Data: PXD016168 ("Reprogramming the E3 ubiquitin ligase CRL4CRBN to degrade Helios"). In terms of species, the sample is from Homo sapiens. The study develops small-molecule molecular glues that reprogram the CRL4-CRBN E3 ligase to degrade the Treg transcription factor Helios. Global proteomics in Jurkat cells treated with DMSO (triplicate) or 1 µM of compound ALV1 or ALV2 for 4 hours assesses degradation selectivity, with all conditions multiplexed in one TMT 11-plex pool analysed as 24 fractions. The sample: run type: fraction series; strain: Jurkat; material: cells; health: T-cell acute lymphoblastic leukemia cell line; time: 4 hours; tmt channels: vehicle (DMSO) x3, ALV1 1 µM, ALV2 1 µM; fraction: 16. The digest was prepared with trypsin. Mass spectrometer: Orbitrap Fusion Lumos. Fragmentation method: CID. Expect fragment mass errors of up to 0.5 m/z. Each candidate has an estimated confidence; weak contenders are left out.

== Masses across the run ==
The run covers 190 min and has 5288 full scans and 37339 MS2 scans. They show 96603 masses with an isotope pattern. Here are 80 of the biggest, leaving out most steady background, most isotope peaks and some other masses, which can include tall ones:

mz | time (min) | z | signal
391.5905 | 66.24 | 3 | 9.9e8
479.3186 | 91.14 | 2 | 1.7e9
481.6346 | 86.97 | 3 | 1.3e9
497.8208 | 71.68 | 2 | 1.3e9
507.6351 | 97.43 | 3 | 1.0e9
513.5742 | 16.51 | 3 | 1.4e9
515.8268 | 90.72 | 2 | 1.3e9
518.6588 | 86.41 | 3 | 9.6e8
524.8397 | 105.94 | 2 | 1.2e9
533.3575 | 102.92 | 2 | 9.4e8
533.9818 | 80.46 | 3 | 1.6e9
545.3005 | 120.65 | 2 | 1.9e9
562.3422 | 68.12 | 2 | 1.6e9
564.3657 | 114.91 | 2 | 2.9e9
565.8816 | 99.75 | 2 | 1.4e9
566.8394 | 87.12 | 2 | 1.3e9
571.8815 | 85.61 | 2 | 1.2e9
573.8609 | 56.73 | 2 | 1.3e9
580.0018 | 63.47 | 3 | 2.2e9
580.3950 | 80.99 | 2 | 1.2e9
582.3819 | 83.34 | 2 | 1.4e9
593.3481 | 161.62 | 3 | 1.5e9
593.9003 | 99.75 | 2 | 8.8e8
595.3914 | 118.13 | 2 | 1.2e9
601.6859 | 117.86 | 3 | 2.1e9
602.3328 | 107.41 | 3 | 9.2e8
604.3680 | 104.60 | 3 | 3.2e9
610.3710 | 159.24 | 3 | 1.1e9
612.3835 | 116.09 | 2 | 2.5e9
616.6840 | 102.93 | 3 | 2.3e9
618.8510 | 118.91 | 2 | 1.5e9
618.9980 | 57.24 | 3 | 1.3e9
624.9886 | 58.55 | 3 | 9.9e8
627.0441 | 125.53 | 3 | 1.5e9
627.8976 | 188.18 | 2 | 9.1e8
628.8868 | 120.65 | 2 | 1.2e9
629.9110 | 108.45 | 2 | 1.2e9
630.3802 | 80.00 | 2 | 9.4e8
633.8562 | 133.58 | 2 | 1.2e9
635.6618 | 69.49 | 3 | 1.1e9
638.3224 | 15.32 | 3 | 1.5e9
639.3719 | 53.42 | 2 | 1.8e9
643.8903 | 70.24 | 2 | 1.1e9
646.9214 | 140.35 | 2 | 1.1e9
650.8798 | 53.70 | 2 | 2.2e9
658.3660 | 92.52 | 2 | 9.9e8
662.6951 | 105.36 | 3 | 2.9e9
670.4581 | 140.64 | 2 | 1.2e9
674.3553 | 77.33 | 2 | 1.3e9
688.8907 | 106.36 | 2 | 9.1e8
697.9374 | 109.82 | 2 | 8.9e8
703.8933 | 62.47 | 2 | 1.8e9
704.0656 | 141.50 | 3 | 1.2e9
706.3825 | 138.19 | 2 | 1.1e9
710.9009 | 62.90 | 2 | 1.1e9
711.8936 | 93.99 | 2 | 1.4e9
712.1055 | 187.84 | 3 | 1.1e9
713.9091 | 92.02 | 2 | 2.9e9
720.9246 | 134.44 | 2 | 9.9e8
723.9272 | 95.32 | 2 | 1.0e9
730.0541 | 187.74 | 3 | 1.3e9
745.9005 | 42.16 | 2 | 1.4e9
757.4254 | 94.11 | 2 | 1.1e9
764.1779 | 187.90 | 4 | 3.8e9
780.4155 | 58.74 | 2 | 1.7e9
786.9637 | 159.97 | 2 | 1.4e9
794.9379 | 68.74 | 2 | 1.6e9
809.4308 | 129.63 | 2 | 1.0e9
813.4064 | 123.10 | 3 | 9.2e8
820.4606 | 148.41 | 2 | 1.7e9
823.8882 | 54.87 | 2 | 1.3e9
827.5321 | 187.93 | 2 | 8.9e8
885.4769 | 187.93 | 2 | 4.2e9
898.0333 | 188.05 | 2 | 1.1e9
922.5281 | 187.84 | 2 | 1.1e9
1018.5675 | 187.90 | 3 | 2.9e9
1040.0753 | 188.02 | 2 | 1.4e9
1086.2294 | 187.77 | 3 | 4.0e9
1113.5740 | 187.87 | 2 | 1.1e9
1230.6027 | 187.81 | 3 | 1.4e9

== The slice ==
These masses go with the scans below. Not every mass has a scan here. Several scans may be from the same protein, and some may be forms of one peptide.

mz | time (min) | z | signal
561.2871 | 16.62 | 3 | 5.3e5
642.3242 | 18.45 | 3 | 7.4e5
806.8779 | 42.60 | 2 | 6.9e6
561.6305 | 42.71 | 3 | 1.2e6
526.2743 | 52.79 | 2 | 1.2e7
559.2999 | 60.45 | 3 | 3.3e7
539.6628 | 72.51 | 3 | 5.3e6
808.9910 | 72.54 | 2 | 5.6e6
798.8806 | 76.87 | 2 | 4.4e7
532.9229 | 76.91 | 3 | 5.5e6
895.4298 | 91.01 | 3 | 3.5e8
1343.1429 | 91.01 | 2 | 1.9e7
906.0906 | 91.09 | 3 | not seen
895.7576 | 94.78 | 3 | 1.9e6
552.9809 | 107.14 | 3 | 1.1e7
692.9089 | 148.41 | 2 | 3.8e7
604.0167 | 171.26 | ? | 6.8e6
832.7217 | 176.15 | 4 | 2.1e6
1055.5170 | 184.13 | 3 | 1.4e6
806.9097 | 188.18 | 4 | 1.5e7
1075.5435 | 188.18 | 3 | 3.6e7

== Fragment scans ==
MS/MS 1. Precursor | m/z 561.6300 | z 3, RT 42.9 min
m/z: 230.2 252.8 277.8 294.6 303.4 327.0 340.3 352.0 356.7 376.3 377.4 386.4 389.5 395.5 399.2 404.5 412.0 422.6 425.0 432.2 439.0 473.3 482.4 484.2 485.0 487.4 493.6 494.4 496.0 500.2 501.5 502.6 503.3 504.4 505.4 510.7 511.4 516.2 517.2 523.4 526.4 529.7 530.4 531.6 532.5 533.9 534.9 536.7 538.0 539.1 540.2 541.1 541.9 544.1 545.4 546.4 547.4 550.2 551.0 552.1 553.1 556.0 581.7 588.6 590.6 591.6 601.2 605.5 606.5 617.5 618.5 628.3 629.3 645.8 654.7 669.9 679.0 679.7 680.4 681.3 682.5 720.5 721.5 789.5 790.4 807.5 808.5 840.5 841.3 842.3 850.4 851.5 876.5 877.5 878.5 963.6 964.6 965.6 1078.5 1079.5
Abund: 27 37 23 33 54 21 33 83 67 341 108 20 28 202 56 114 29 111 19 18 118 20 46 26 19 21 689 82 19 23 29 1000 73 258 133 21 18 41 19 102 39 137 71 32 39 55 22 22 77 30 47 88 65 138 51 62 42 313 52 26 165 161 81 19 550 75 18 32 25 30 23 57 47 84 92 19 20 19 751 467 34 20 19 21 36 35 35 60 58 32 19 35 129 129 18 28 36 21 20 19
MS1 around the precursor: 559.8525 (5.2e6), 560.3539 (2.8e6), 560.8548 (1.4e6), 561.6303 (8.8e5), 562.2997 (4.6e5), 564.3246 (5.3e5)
Peak assignments: y1 = 376.3, y2 = 504.4, y4 = 720.5, y5 = 807.5, y5 2+ = 404.5, y7 2+ = 502.6, b2 = 484.2, b4 = 680.4, b6 = 876.5, b6 2+ = 439.0, b7 = 963.6, b8 = 1078.5, b9 2+ = 590.6, b10 2+ = 654.7, y5-H2O 2+ = 395.5, b2-H3PO4 = 386.4, b9-H3PO4 2+ = 541.1, precursor-H2O 3+ = 556.0, y1 iso1 = 377.4
Matches:
* [TMT6plex]-SS[Phospho]PVPVSDTQK[TMT6plex] | likely, 80%
* [TMT6plex]-S[Phospho]SPVPVSDTQK[TMT6plex] | long shot, 20%
Too few site-determining ions to place the modification firmly.
Source protein: Nucleolar protein 8 (NOL8, Q76FK4)

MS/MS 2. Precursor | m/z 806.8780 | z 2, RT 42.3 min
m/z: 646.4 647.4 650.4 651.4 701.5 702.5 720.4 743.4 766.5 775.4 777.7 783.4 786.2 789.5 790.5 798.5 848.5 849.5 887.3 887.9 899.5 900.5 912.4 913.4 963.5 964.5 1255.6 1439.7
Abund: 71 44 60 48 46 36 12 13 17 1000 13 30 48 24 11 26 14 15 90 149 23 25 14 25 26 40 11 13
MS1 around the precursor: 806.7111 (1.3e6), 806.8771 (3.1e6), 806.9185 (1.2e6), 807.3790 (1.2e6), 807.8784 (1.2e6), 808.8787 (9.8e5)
Peak assignments: y5 = 650.4, b5 = 701.5, b6 = 848.5, b7 = 963.5
Matches:
* [TMT6plex]-EGGIDM[Oxidation]DAFQER | very likely, 90%
Source protein: General transcription factor IIE subunit 1 (GTF2E1, P29083)

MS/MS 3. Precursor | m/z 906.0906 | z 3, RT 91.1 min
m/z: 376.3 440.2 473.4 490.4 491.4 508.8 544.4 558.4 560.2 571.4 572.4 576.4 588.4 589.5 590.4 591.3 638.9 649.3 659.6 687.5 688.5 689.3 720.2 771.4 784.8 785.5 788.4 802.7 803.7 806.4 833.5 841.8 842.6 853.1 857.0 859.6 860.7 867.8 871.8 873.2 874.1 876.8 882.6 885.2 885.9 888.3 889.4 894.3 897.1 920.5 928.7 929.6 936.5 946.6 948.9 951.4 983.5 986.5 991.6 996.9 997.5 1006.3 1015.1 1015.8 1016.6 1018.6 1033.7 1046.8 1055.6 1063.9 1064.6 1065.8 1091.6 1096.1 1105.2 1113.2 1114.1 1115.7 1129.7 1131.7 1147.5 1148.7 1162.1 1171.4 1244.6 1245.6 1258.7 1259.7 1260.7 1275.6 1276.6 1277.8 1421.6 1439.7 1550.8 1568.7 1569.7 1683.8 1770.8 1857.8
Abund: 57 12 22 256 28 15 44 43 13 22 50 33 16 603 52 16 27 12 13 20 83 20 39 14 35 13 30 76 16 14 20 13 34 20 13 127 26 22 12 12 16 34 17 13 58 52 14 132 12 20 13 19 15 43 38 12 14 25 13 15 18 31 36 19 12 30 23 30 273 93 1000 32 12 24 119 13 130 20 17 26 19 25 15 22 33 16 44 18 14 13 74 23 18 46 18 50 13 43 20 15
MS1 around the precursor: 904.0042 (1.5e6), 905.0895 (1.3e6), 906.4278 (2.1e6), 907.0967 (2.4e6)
Peak assignments: y1 = 376.3, y2 = 490.4, y3 = 589.5, y4 = 688.5, y5 = 802.7, y6 = 859.6, y7 = 946.6, y8 = 1033.7, y9 = 1148.7, b2 = 576.4, b4 = 788.4, b6 = 1018.6, b8 = 1276.6, b9 = 1439.7, b10 = 1568.7, b11 = 1683.8, b12 = 1770.8, b12 2+ = 885.9, b13 = 1857.8, b15 2+ = 1015.1, b16 2+ = 1064.6, b17 2+ = 1114.1, y2-NH3 = 473.4, y3-H2O = 571.4, y3-NH3 = 572.4, y9-NH3 = 1131.7, b2-H2O = 558.4, b11-H2O 2+ = 833.5, b13-H2O 2+ = 920.5, b14-H2O 2+ = 948.9, b16-H2O 2+ = 1055.6, b17-H2O 2+ = 1105.2, y2 iso1 = 491.4, y3 iso1 = 590.4, y4 iso1 = 689.3, y5 iso1 = 803.7, y6 iso1 = 860.7, b10 iso1 = 1569.7
Matches:
* [TMT6plex]-W[Dioxidation]QPDTEEEYEDSSGNVVNK[TMT6plex] | likely, 80%
Source protein: Splicing factor 3A subunit 3 (SF3A3, Q12874), if the peptide is right

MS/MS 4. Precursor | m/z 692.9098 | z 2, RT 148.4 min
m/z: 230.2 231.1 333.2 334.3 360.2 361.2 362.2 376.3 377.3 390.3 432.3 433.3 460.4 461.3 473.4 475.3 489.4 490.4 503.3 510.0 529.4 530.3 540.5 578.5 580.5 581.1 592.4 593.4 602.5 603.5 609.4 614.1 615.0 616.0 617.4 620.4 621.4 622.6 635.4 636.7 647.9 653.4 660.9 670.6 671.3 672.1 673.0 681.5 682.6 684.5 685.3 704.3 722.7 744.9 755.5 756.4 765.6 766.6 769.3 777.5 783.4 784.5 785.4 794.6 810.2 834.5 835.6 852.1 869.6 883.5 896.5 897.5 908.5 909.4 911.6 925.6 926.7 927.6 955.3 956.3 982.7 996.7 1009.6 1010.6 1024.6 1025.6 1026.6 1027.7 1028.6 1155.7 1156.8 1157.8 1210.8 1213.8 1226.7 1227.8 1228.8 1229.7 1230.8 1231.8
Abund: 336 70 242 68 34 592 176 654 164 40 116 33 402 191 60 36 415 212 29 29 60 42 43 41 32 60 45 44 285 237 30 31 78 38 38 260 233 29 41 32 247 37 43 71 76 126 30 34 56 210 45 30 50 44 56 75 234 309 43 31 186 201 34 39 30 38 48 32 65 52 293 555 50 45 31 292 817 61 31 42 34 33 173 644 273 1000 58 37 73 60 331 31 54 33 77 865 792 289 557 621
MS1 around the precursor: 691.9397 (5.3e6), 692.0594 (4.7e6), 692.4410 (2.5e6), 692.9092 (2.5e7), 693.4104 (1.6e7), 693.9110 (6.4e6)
Peak assignments: y1 = 376.3, y2 = 489.4, y3 = 602.5, y4 = 765.6, y5 = 925.6, y6 = 1024.6, b1 = 361.2, b2 = 460.4, b3 = 620.4, b4 = 783.4, b5 = 896.5, b6 = 1009.6, y5-NH3 = 908.5, a1 = 333.2, a2 = 432.3, a3 = 592.4, b1 iso1 = 362.2, y1 iso1 = 377.3
Matches:
* [TMT6plex]-MVC[Carbamidomethyl]YLLK[TMT6plex] | near certain, 99%
Source protein: Protein Mis18-beta (OIP5, O43482)

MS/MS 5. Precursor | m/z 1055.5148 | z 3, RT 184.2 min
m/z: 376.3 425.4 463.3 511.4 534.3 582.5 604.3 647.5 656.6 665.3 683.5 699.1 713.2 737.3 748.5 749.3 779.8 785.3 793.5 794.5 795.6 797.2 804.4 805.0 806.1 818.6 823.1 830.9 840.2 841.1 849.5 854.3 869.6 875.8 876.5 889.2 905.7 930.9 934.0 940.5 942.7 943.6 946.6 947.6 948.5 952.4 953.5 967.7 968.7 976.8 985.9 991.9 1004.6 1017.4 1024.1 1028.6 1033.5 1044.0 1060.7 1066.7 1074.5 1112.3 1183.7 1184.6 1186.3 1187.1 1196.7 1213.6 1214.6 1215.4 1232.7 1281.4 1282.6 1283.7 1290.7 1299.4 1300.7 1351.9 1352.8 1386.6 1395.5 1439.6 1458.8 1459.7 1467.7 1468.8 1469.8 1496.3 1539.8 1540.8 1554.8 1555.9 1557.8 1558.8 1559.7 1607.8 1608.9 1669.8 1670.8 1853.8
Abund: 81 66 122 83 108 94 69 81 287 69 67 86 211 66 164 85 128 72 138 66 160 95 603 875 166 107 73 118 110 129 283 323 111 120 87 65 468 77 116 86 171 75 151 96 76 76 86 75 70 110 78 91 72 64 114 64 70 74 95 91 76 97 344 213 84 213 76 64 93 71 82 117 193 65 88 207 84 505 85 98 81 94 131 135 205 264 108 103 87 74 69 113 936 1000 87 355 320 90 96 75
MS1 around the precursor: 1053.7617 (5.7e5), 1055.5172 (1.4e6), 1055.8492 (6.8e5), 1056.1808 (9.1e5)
Peak assignments: y7 = 737.3, y9 = 952.4, y14 = 1467.7, y15 = 1554.8, y16 = 1669.8, y18 = 1853.8, y25 2+ = 1281.4, y28 2+ = 1439.6, b4 = 604.3, b6 = 818.6, b8 = 946.6, b10 = 1196.7, b11 2+ = 656.6, b12 2+ = 713.2, b13 2+ = 748.5, b15 2+ = 849.5, b22 2+ = 1214.6, y12-NH3 = 1282.6, b16-H2O 2+ = 889.2, y12 or b24-NH3 2+ = 1299.4, b8 iso1 = 947.6, y16 iso1 = 1670.8
Matches:
* [TMT6plex]-GDSDTLGALHDLAN[Deamidated]SPASFLSQSVSSSDR | likely, 75%
* [TMT6plex]-GDSDTLGALHDLANSPASFLSQ[Deamidated]SVSSSDR | long shot, 20%
Too few site-determining ions to place the modification firmly.
Source protein: HAUS augmin-like complex subunit 6 (HAUS6, Q7Z4H7)

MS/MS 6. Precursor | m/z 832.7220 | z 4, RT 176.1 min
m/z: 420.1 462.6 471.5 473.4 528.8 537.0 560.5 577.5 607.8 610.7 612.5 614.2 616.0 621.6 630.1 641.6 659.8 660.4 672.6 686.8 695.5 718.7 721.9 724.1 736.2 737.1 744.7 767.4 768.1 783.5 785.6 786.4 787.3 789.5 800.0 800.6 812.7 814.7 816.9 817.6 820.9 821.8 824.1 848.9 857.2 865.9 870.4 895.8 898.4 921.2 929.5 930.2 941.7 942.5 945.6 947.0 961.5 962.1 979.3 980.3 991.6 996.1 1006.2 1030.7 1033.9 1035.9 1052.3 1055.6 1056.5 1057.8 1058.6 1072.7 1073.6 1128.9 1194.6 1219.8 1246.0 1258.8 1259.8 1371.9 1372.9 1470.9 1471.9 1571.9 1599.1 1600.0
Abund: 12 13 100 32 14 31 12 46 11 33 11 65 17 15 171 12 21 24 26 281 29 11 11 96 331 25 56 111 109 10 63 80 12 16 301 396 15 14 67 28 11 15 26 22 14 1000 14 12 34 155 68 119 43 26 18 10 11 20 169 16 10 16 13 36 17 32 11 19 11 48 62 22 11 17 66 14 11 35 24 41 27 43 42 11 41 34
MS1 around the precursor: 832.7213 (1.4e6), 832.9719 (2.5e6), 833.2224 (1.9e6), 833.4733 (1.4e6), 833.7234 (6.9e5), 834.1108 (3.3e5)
Peak assignments: y2 = 473.4, y6 = 785.6, y7 2+ = 471.5, y9 2+ = 610.7, y11 2+ = 695.5, y12 2+ = 724.1, y14 2+ = 816.9, y15 2+ = 865.9, y15 3+ = 577.5, y16 2+ = 929.5, y17 2+ = 979.3, y18 2+ = 1035.9, b7 = 1072.7, b7 2+ = 537.0, b8 = 1258.8, b8 2+ = 630.1, b9 2+ = 686.8, b10 = 1470.9, b10 2+ = 736.2, b11 = 1599.1, b11 2+ = 800.0, b13 2+ = 898.4, b19 2+ = 1194.6, y13 2+ or y6-H2O = 767.4, b7 iso1 = 1073.6, b8 iso1 = 1259.8, b10 iso1 = 1471.9, b11 iso1 = 1600.0
Matches:
* [TMT6plex]-LIRPEYAWIVQPVSGAVYDRPGASPK[TMT6plex] | near certain, 99%
Source protein: Nuclear pore complex protein Nup160 (NUP160, Q12769)

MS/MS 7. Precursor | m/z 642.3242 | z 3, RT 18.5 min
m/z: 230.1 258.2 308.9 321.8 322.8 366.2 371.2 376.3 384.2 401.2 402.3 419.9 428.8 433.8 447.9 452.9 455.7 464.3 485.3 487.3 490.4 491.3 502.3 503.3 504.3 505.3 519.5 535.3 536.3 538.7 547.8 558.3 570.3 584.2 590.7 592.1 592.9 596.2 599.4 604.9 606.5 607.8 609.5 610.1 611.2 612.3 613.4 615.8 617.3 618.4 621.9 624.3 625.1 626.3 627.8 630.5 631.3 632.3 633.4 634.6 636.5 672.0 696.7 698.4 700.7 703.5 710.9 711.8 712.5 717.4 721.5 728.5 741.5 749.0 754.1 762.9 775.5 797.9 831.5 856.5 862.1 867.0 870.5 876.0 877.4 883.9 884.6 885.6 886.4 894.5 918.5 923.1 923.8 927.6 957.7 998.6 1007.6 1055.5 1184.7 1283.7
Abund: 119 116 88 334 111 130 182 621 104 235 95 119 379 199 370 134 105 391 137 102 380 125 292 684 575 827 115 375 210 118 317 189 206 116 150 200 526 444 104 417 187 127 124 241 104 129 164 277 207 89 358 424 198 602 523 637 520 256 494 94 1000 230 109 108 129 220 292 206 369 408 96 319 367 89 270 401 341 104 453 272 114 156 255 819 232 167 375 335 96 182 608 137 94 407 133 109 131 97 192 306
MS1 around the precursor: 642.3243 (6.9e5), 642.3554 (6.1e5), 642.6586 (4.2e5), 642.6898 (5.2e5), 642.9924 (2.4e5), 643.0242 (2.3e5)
Peak assignments: y3 = 401.2, y4 = 502.3, y5 = 630.5, y6 = 717.4, y7 = 831.5, y8 = 918.5, b5 = 894.5, b5 2+ = 447.9, b6 = 1007.6, b7 2+ = 547.8, b8 2+ = 604.9, b10 2+ = 712.5, b11 2+ = 762.9, b13 2+ = 876.0, y3-NH3 = 384.2, y4-NH3 = 485.3, y5-NH3 = 613.4, a2 = 487.3, b10-H2O 2+ or a4 = 703.5, precursor-H2O 3+ = 636.5
Matches:
* [TMT6plex]-REESYLSNSQTPER | near certain, 99%
Source protein: HAUS augmin-like complex subunit 6 (HAUS6, Q7Z4H7)

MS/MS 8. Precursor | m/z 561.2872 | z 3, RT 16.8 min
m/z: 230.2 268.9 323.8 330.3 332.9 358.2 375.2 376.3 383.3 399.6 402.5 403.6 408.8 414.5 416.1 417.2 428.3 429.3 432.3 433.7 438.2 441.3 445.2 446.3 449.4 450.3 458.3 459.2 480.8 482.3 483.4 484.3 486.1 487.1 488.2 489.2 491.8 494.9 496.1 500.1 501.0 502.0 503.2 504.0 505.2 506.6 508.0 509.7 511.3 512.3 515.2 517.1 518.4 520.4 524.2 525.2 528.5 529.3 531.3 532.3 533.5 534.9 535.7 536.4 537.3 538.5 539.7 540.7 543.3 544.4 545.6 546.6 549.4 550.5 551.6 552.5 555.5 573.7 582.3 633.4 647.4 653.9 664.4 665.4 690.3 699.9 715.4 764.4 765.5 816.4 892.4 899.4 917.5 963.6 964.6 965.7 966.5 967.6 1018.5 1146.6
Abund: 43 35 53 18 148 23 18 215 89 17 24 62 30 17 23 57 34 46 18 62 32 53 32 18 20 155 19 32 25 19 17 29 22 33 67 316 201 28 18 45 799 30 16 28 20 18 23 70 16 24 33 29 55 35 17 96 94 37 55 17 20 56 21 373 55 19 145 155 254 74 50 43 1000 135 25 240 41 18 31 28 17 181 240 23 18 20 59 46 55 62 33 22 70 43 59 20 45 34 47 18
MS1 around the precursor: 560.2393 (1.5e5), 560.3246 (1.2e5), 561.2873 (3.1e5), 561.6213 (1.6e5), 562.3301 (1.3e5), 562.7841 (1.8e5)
Peak assignments: y1 = 376.3, y2 = 536.4, y3 = 664.4, y3 2+ = 332.9, y4 = 765.5, y4 2+ = 383.3, y6 2+ = 484.3, b2 = 432.3, b3 = 489.2, b5 = 715.4, b6 = 816.4, b6 2+ = 408.8, b7 = 917.5, b7 2+ = 459.2, b8 = 1018.5, b10 2+ = 653.9, y7-H2O 2+ = 539.7, b7-H2O = 899.4, b7-H2O 2+ = 450.3, b8-H2O 2+ = 501.0, y2 iso1 = 537.3, y3 iso1 = 665.4
Matches:
* [TMT6plex]-SDGPETTTQC[Carbamidomethyl]K[TMT6plex] | near certain, 99%
Source protein: Nucleolar protein 8 (NOL8, Q76FK4)

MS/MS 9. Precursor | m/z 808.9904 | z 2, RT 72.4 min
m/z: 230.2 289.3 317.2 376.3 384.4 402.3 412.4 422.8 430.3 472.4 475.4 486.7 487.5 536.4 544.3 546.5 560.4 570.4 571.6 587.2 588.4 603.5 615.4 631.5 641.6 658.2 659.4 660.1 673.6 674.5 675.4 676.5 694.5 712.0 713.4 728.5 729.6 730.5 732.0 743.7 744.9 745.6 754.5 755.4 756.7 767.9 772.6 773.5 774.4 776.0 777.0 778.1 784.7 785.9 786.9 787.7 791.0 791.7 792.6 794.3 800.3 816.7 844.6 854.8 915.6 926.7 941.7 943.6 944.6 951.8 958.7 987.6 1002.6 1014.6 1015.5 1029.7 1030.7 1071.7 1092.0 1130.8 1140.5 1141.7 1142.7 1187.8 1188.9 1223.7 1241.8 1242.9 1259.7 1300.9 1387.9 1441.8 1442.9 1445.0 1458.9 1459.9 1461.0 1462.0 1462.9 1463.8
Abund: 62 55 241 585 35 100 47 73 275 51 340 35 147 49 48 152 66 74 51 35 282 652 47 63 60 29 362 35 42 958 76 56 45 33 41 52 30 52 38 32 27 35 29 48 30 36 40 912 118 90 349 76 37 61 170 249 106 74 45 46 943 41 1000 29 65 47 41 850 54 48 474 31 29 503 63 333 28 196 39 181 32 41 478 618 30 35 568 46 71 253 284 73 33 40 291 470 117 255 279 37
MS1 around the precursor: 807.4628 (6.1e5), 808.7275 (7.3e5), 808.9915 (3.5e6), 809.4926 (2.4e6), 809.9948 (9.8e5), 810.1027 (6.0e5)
Peak assignments: y1 = 376.3, y2 = 475.4, y3 = 546.5, y4 = 603.5, y5 = 674.5, y7 = 844.6, y8 = 958.7, y9 = 1029.7, y10 = 1130.8, y11 = 1187.8, y12 = 1300.9, b1 = 317.2, b2 = 430.3, b3 = 487.5, b4 = 588.4, b5 = 659.4, b8 = 943.6, b9 = 1014.6, b10 = 1071.7, b11 = 1142.7, b12 = 1241.8, y8-NH3 = 941.7, b2-H2O = 412.4, b4-H2O = 570.4, b5-H2O = 641.6, b8-NH3 = 926.7, b12-H2O = 1223.7, a1 = 289.3, a2 = 402.3, a4 = 560.4, a5 = 631.5, y6 or b6 = 773.5, precursor-H2O 2+ = 800.3, y5 iso1 = 675.4, b8 iso1 = 944.6, b9 iso1 = 1015.5, y9 iso1 = 1030.7, y11 iso1 = 1188.9, b12 iso1 = 1242.9
Matches:
* [TMT6plex]-SIGTANAVAGAVK[TMT6plex] | near certain, 99%
Source protein: Nuclear pore complex protein Nup160 (NUP160, Q12769)

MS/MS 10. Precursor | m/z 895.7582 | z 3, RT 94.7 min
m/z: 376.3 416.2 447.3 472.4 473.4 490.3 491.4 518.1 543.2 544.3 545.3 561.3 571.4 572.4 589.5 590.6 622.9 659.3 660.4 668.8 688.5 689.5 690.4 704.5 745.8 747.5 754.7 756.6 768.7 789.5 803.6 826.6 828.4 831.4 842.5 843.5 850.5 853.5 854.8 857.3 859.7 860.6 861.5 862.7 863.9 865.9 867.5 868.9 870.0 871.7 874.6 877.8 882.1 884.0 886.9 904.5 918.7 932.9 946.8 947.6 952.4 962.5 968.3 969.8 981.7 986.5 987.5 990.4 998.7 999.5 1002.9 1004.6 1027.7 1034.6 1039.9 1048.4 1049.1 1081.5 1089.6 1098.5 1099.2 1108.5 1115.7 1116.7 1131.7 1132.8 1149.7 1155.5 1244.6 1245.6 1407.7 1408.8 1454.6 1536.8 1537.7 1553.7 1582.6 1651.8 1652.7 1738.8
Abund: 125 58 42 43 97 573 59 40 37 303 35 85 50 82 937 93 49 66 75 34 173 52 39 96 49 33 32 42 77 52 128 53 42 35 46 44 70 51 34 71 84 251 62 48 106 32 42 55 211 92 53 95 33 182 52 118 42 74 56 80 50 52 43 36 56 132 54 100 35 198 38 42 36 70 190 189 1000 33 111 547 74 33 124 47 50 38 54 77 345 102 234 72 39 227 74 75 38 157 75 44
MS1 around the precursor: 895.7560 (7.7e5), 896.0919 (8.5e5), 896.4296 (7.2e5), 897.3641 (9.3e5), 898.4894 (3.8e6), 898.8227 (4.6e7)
Peak assignments: y1 = 376.3, y2 = 490.3, y3 = 589.5, y4 = 688.5, y5 = 803.6, y6 = 860.6, y7 = 947.6, y8 = 1034.6, y9 = 1149.7, y13 2+ = 850.5, b1 = 416.2, b2 = 544.3, b4 = 756.6, b6 = 986.5, b7 = 1115.7, b8 = 1244.6, b9 = 1407.7, b9 2+ = 704.5, b10 = 1536.8, b11 = 1651.8, b11 2+ = 826.6, b12 = 1738.8, b12 2+ = 870.0, b15 2+ = 999.5, b16 2+ = 1049.1, b17 2+ = 1098.5, y2-H2O = 472.4, y2-NH3 = 473.4, y3-NH3 = 572.4, b13-H2O 2+ = 904.5, b15-H2O 2+ = 990.4, b16-H2O 2+ = 1039.9, b17-H2O 2+ = 1089.6, y2 iso1 = 491.4, b2 iso1 = 545.3, y3 iso1 = 590.6, y4 iso1 = 689.5, y6 iso1 = 861.5, b6 iso1 = 987.5, b7 iso1 = 1116.7, b8 iso1 = 1245.6, b9 iso1 = 1408.8, b10 iso1 = 1537.7, b11 iso1 = 1652.7
Matches:
* [TMT6plex]-WQPDTEEEYEDSSGN[Deamidated]VVNK[TMT6plex] | near certain, 98%
Source protein: Splicing factor 3A subunit 3 (SF3A3, Q12874)

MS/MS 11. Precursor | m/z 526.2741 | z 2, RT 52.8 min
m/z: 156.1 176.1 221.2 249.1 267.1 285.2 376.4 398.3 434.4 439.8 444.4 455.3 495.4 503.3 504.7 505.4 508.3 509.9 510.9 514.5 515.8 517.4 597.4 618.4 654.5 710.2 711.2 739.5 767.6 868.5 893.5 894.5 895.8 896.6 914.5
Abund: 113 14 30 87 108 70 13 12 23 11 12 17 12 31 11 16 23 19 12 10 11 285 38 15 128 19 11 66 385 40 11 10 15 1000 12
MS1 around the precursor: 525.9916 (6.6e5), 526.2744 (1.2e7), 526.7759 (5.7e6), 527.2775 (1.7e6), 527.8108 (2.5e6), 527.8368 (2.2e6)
Peak assignments: y1 = 156.1, y2 = 285.2, y3 = 398.3, b2 = 434.4, b3 = 597.4, b4 = 654.5, b5 = 767.6, b6 = 896.6, y2-H2O = 267.1, a5 = 739.5, a6 = 868.5, precursor-H2O 2+ = 517.4
Matches:
* [TMT6plex]-GFYGIEH | near certain, 99%
Source protein: General transcription factor IIE subunit 1 (GTF2E1, P29083)

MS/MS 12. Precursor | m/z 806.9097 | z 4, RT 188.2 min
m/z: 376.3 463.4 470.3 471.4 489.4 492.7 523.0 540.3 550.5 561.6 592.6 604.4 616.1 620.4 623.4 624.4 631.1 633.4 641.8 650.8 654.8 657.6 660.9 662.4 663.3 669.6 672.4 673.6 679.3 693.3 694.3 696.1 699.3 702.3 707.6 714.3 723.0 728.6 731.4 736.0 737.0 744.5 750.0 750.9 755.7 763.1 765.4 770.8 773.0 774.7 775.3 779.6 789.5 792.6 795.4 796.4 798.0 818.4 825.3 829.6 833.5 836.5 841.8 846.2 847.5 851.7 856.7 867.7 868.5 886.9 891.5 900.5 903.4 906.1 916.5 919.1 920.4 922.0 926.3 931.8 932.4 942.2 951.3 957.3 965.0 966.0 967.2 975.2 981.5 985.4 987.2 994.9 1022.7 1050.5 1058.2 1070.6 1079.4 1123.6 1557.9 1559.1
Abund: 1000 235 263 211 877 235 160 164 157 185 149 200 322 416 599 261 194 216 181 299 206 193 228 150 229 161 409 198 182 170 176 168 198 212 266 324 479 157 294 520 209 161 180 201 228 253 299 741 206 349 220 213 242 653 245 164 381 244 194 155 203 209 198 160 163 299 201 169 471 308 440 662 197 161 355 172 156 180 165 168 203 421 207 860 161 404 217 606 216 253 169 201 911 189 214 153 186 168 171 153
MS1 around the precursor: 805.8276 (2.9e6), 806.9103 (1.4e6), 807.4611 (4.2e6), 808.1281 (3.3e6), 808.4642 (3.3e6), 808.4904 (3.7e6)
Peak assignments: y1 = 376.3, y2 = 463.4, y3 = 623.4, b12 = 1557.9, b12 2+ = 779.6, b14 2+ = 886.9, b15 2+ = 951.3, y5-H2O = 833.5, y3 iso1 = 624.4, b12 iso1 = 1559.1
Matches:
* [TMT6plex]-AAEQILEDMITIDVENVMEDIC[Carbamidomethyl]SK[TMT6plex] | very likely, 90%
Source protein: Nuclear pore complex protein Nup160 (NUP160, Q12769)

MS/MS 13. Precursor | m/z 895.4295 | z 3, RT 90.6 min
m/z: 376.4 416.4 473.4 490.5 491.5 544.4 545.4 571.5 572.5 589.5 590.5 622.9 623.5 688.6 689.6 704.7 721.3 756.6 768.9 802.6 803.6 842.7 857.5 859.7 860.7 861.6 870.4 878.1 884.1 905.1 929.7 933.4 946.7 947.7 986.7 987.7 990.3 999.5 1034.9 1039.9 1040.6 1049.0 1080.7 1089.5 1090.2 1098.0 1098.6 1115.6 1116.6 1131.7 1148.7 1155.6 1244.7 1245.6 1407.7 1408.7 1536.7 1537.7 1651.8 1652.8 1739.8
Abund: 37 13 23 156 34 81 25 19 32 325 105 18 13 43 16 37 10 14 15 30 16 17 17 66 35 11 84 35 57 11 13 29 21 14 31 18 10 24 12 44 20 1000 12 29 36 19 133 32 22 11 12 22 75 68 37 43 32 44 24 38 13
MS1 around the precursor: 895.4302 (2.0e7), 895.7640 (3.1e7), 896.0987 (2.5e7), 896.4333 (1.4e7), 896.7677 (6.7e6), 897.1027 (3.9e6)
Compared with scan 10, the neutral mass is about 0.99 Da lighter. Recurring here: scan 10's b9, b9 2+, b10, b11, y1, y2, y3 and y4.
Peak assignments: y1 = 376.4, y2 = 490.5, y3 = 589.5, y4 = 688.6, y5 = 802.6, y6 = 859.7, y7 = 946.7, y9 = 1148.7, b1 = 416.4, b2 = 544.4, b5 = 857.5, b6 = 986.7, b7 = 1115.6, b8 = 1244.7, b9 = 1407.7, b9 2+ = 704.7, b10 = 1536.7, b11 = 1651.8, y2-NH3 = 473.4, y3-NH3 = 572.5, y2 iso1 = 491.5, b2 iso1 = 545.4, y3 iso1 = 590.5, y4 iso1 = 689.6, y5 iso1 = 803.6, y6 iso1 = 860.7, y7 iso1 = 947.7, b6 iso1 = 987.7, b7 iso1 = 1116.6, b8 iso1 = 1245.6
Matches:
* [TMT6plex]-WQPDTEEEYEDSSGNVVNK[TMT6plex] | near certain, 99%
Source protein: Splicing factor 3A subunit 3 (SF3A3, Q12874)

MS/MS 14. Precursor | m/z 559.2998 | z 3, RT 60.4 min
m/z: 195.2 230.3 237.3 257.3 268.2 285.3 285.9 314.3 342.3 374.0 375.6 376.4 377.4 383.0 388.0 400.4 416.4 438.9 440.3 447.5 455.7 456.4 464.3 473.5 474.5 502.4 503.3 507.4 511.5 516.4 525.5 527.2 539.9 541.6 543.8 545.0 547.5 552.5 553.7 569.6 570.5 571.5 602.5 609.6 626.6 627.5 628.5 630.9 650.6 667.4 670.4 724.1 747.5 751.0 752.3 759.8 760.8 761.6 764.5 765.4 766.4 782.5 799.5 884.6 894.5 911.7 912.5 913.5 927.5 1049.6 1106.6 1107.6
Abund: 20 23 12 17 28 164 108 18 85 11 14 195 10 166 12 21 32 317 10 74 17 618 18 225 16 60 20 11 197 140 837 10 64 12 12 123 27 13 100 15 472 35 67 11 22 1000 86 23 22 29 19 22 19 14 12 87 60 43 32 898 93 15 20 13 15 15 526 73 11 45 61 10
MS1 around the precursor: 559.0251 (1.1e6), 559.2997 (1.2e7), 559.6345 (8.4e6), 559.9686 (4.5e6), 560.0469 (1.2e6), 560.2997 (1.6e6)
Peak assignments: y1 = 376.4, y2 = 473.5, y3 = 570.5, y3 2+ = 285.9, y4 = 627.5, y5 = 764.5, y5 2+ = 383.0, y6 2+ = 456.4, y9 2+ = 630.9, b2 = 416.4, b4 = 650.6, b5 = 765.4, b6 = 912.5, b7 = 1049.6, b7 2+ = 525.5, b8 = 1106.6, b9 2+ = 602.5, b7-H2O 2+ = 516.4, b8-H2O 2+ = 545.0, y1 iso1 = 377.4, y2 iso1 = 474.5, y3 iso1 = 571.5, y4 iso1 = 628.5, b5 iso1 = 766.4, b6 iso1 = 913.5, b8 iso1 = 1107.6
Matches:
* [TMT6plex]-GEFSDFHGPPK[TMT6plex] | near certain, 99%
Source protein: Nucleolar protein 8 (NOL8, Q76FK4)

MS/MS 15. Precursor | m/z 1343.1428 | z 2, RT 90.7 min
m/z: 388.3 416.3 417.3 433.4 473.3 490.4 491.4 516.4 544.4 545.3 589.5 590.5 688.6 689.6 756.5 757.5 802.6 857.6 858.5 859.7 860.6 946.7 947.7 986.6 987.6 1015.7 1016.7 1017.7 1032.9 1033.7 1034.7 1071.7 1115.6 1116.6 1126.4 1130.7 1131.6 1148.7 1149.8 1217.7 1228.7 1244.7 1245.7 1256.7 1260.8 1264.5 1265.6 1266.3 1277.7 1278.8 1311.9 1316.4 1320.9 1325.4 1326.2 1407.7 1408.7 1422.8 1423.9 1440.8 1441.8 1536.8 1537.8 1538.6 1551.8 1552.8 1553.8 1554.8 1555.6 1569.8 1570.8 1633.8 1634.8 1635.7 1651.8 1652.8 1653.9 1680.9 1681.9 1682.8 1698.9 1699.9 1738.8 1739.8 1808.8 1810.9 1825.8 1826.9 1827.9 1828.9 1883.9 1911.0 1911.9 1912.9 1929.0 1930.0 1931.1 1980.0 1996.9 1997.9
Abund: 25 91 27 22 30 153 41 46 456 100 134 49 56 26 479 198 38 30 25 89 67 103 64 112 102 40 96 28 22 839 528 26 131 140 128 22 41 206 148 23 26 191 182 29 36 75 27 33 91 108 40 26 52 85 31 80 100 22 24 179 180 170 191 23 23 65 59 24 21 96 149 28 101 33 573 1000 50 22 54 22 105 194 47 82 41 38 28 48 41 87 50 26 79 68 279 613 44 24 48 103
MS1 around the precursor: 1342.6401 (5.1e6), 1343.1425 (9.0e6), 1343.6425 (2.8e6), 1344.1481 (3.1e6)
Peak assignments: y2 = 490.4, y3 = 589.5, y4 = 688.6, y5 = 802.6, y6 = 859.7, y7 = 946.7, y8 = 1033.7, y9 = 1148.7, y10 = 1277.7, y11 = 1440.8, y12 = 1569.8, y13 = 1698.9, y15 = 1929.0, b1 = 416.3, b2 = 544.4, b4 = 756.5, b5 = 857.6, b6 = 986.6, b7 = 1115.6, b8 = 1244.7, b9 = 1407.7, b10 = 1536.8, b11 = 1651.8, b12 = 1738.8, b13 = 1825.8, b15 = 1996.9, y2-NH3 = 473.3, y8-H2O = 1015.7, y8-NH3 = 1016.7, y9-H2O = 1130.7, y9-NH3 = 1131.6, y10-NH3 = 1260.8, y11-H2O = 1422.8, y12-H2O = 1551.8, y12-NH3 = 1552.8, y13-H2O = 1680.9, y13-NH3 = 1681.9, y14-NH3 = 1810.9, y15-H2O = 1911.0, y15-NH3 = 1911.9, b11-H2O = 1633.8, b11-NH3 = 1634.8, b13-NH3 = 1808.8, b15-NH3 = 1980.0, a1 = 388.3, a2 = 516.4, b1 iso1 = 417.3, y2 iso1 = 491.4, b2 iso1 = 545.3, y3 iso1 = 590.5, y4 iso1 = 689.6, b4 iso1 = 757.5, y7 iso1 = 947.7, y8-NH3 iso1 = 1017.7, y8 iso1 = 1034.7, y9 iso1 = 1149.8, b8 iso1 = 1245.7, y11 iso1 = 1441.8, b10 iso1 = 1537.8, y12-NH3 iso1 = 1553.8, b11-NH3 iso1 = 1635.7, y13-NH3 iso1 = 1682.8, y15-NH3 iso1 = 1912.9
Matches:
* [TMT6plex]-WQPDTEEEYEDSSGNVVNK[TMT6plex] as its M+1 isotope | near certain, 99%
Source protein: Splicing factor 3A subunit 3 (SF3A3, Q12874)

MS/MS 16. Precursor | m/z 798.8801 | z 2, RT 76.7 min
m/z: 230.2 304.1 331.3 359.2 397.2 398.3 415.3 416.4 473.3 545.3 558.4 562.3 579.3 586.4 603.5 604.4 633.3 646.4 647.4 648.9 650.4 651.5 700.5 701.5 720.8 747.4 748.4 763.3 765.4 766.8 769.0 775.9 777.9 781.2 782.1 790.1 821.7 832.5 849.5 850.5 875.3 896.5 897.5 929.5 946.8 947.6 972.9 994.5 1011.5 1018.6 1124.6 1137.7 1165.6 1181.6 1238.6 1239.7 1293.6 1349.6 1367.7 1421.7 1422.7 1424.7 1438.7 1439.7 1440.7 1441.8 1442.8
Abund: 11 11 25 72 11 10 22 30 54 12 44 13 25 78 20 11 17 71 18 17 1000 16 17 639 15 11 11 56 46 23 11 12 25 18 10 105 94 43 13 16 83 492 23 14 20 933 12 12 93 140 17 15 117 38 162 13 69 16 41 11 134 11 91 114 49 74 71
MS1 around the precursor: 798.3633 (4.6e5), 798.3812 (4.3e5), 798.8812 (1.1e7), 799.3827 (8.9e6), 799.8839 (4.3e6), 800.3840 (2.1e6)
Against scan 2, this peptide measures about 16.00 Da lighter. Recurring here: that scan's b5 and y5. Shifted by that mass: that scan's b6 to 832.5, b7 to 947.6.
Peak assignments: y4 = 579.3, y5 = 650.4, y6 = 765.4, y7 = 896.5, y8 = 1011.5, y10 = 1181.6, y11 = 1238.6, b1 = 359.2, b2 = 416.4, b3 = 473.3, b4 = 586.4, b5 = 701.5, b6 = 832.5, b7 = 947.6, b8 = 1018.6, b9 = 1165.6, b10 = 1293.6, b11 = 1422.7, y3-NH3 = 415.3, a1 = 331.3, a4 = 558.4, precursor-H2O 2+ = 790.1, y5 iso1 = 651.5, y7 iso1 = 897.5, y11 iso1 = 1239.7
Matches:
* [TMT6plex]-EGGIDMDAFQER | near certain, 99%
Source protein: General transcription factor IIE subunit 1 (GTF2E1, P29083)

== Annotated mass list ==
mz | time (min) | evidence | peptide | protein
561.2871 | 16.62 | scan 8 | [TMT6plex]-SDGPETTTQC[Carbamidomethyl]K[TMT6plex] | NOL8
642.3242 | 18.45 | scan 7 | [TMT6plex]-REESYLSNSQTPER | HAUS6
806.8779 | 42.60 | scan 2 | [TMT6plex]-EGGIDM[Oxidation]DAFQER | GTF2E1
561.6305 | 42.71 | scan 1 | [TMT6plex]-SS[Phospho]PVPVSDTQK[TMT6plex] (site uncertain) | NOL8
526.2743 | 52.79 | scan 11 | [TMT6plex]-GFYGIEH | GTF2E1
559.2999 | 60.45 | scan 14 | [TMT6plex]-GEFSDFHGPPK[TMT6plex] | NOL8
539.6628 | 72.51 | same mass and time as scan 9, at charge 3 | [TMT6plex]-SIGTANAVAGAVK[TMT6plex] | NUP160
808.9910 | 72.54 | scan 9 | [TMT6plex]-SIGTANAVAGAVK[TMT6plex] | NUP160
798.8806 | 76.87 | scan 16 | [TMT6plex]-EGGIDMDAFQER | GTF2E1
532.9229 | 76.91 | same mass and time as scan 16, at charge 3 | [TMT6plex]-EGGIDMDAFQER | GTF2E1
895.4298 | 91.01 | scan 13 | [TMT6plex]-WQPDTEEEYEDSSGNVVNK[TMT6plex] | SF3A3
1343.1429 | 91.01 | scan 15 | [TMT6plex]-WQPDTEEEYEDSSGNVVNK[TMT6plex] as its M+1 isotope | SF3A3
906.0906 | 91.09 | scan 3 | [TMT6plex]-W[Dioxidation]QPDTEEEYEDSSGNVVNK[TMT6plex] (uncertain) | SF3A3, if the peptide is right
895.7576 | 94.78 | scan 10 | [TMT6plex]-WQPDTEEEYEDSSGN[Deamidated]VVNK[TMT6plex] | SF3A3
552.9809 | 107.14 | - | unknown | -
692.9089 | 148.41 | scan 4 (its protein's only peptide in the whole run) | [TMT6plex]-MVC[Carbamidomethyl]YLLK[TMT6plex] | OIP5 (rests on one peptide)
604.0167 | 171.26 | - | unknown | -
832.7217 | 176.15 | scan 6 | [TMT6plex]-LIRPEYAWIVQPVSGAVYDRPGASPK[TMT6plex] | NUP160
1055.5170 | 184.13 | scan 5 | [TMT6plex]-GDSDTLGALHDLAN[Deamidated]SPASFLSQSVSSSDR (site uncertain) | HAUS6
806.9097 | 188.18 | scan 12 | [TMT6plex]-AAEQILEDMITIDVENVMEDIC[Carbamidomethyl]SK[TMT6plex] | NUP160
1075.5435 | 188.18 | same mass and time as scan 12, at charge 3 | [TMT6plex]-AAEQILEDMITIDVENVMEDIC[Carbamidomethyl]SK[TMT6plex] | NUP160

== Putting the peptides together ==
- Scans 1, 8 and 14: 3 peptides of Nucleolar protein 8 (NOL8, Q76FK4). These scans cover residues 208-218, 267-277 and 508-518 of its 1167 residues.
- Scans 2, 11 and 16: 2 peptides of General transcription factor IIE subunit 1 (GTF2E1, P29083). These scans cover residues 24-30 and 297-308 of its 439 residues.
- Scans 5 and 7: 2 peptides of HAUS augmin-like complex subunit 6 (HAUS6, Q7Z4H7). These scans cover residues 445-473 and 848-861 of its 955 residues.
- Scans 6, 9 and 12: 3 peptides of Nuclear pore complex protein Nup160 (NUP160, Q12769). These scans cover residues 66-78, 638-661 and 1134-1159 of its 1436 residues.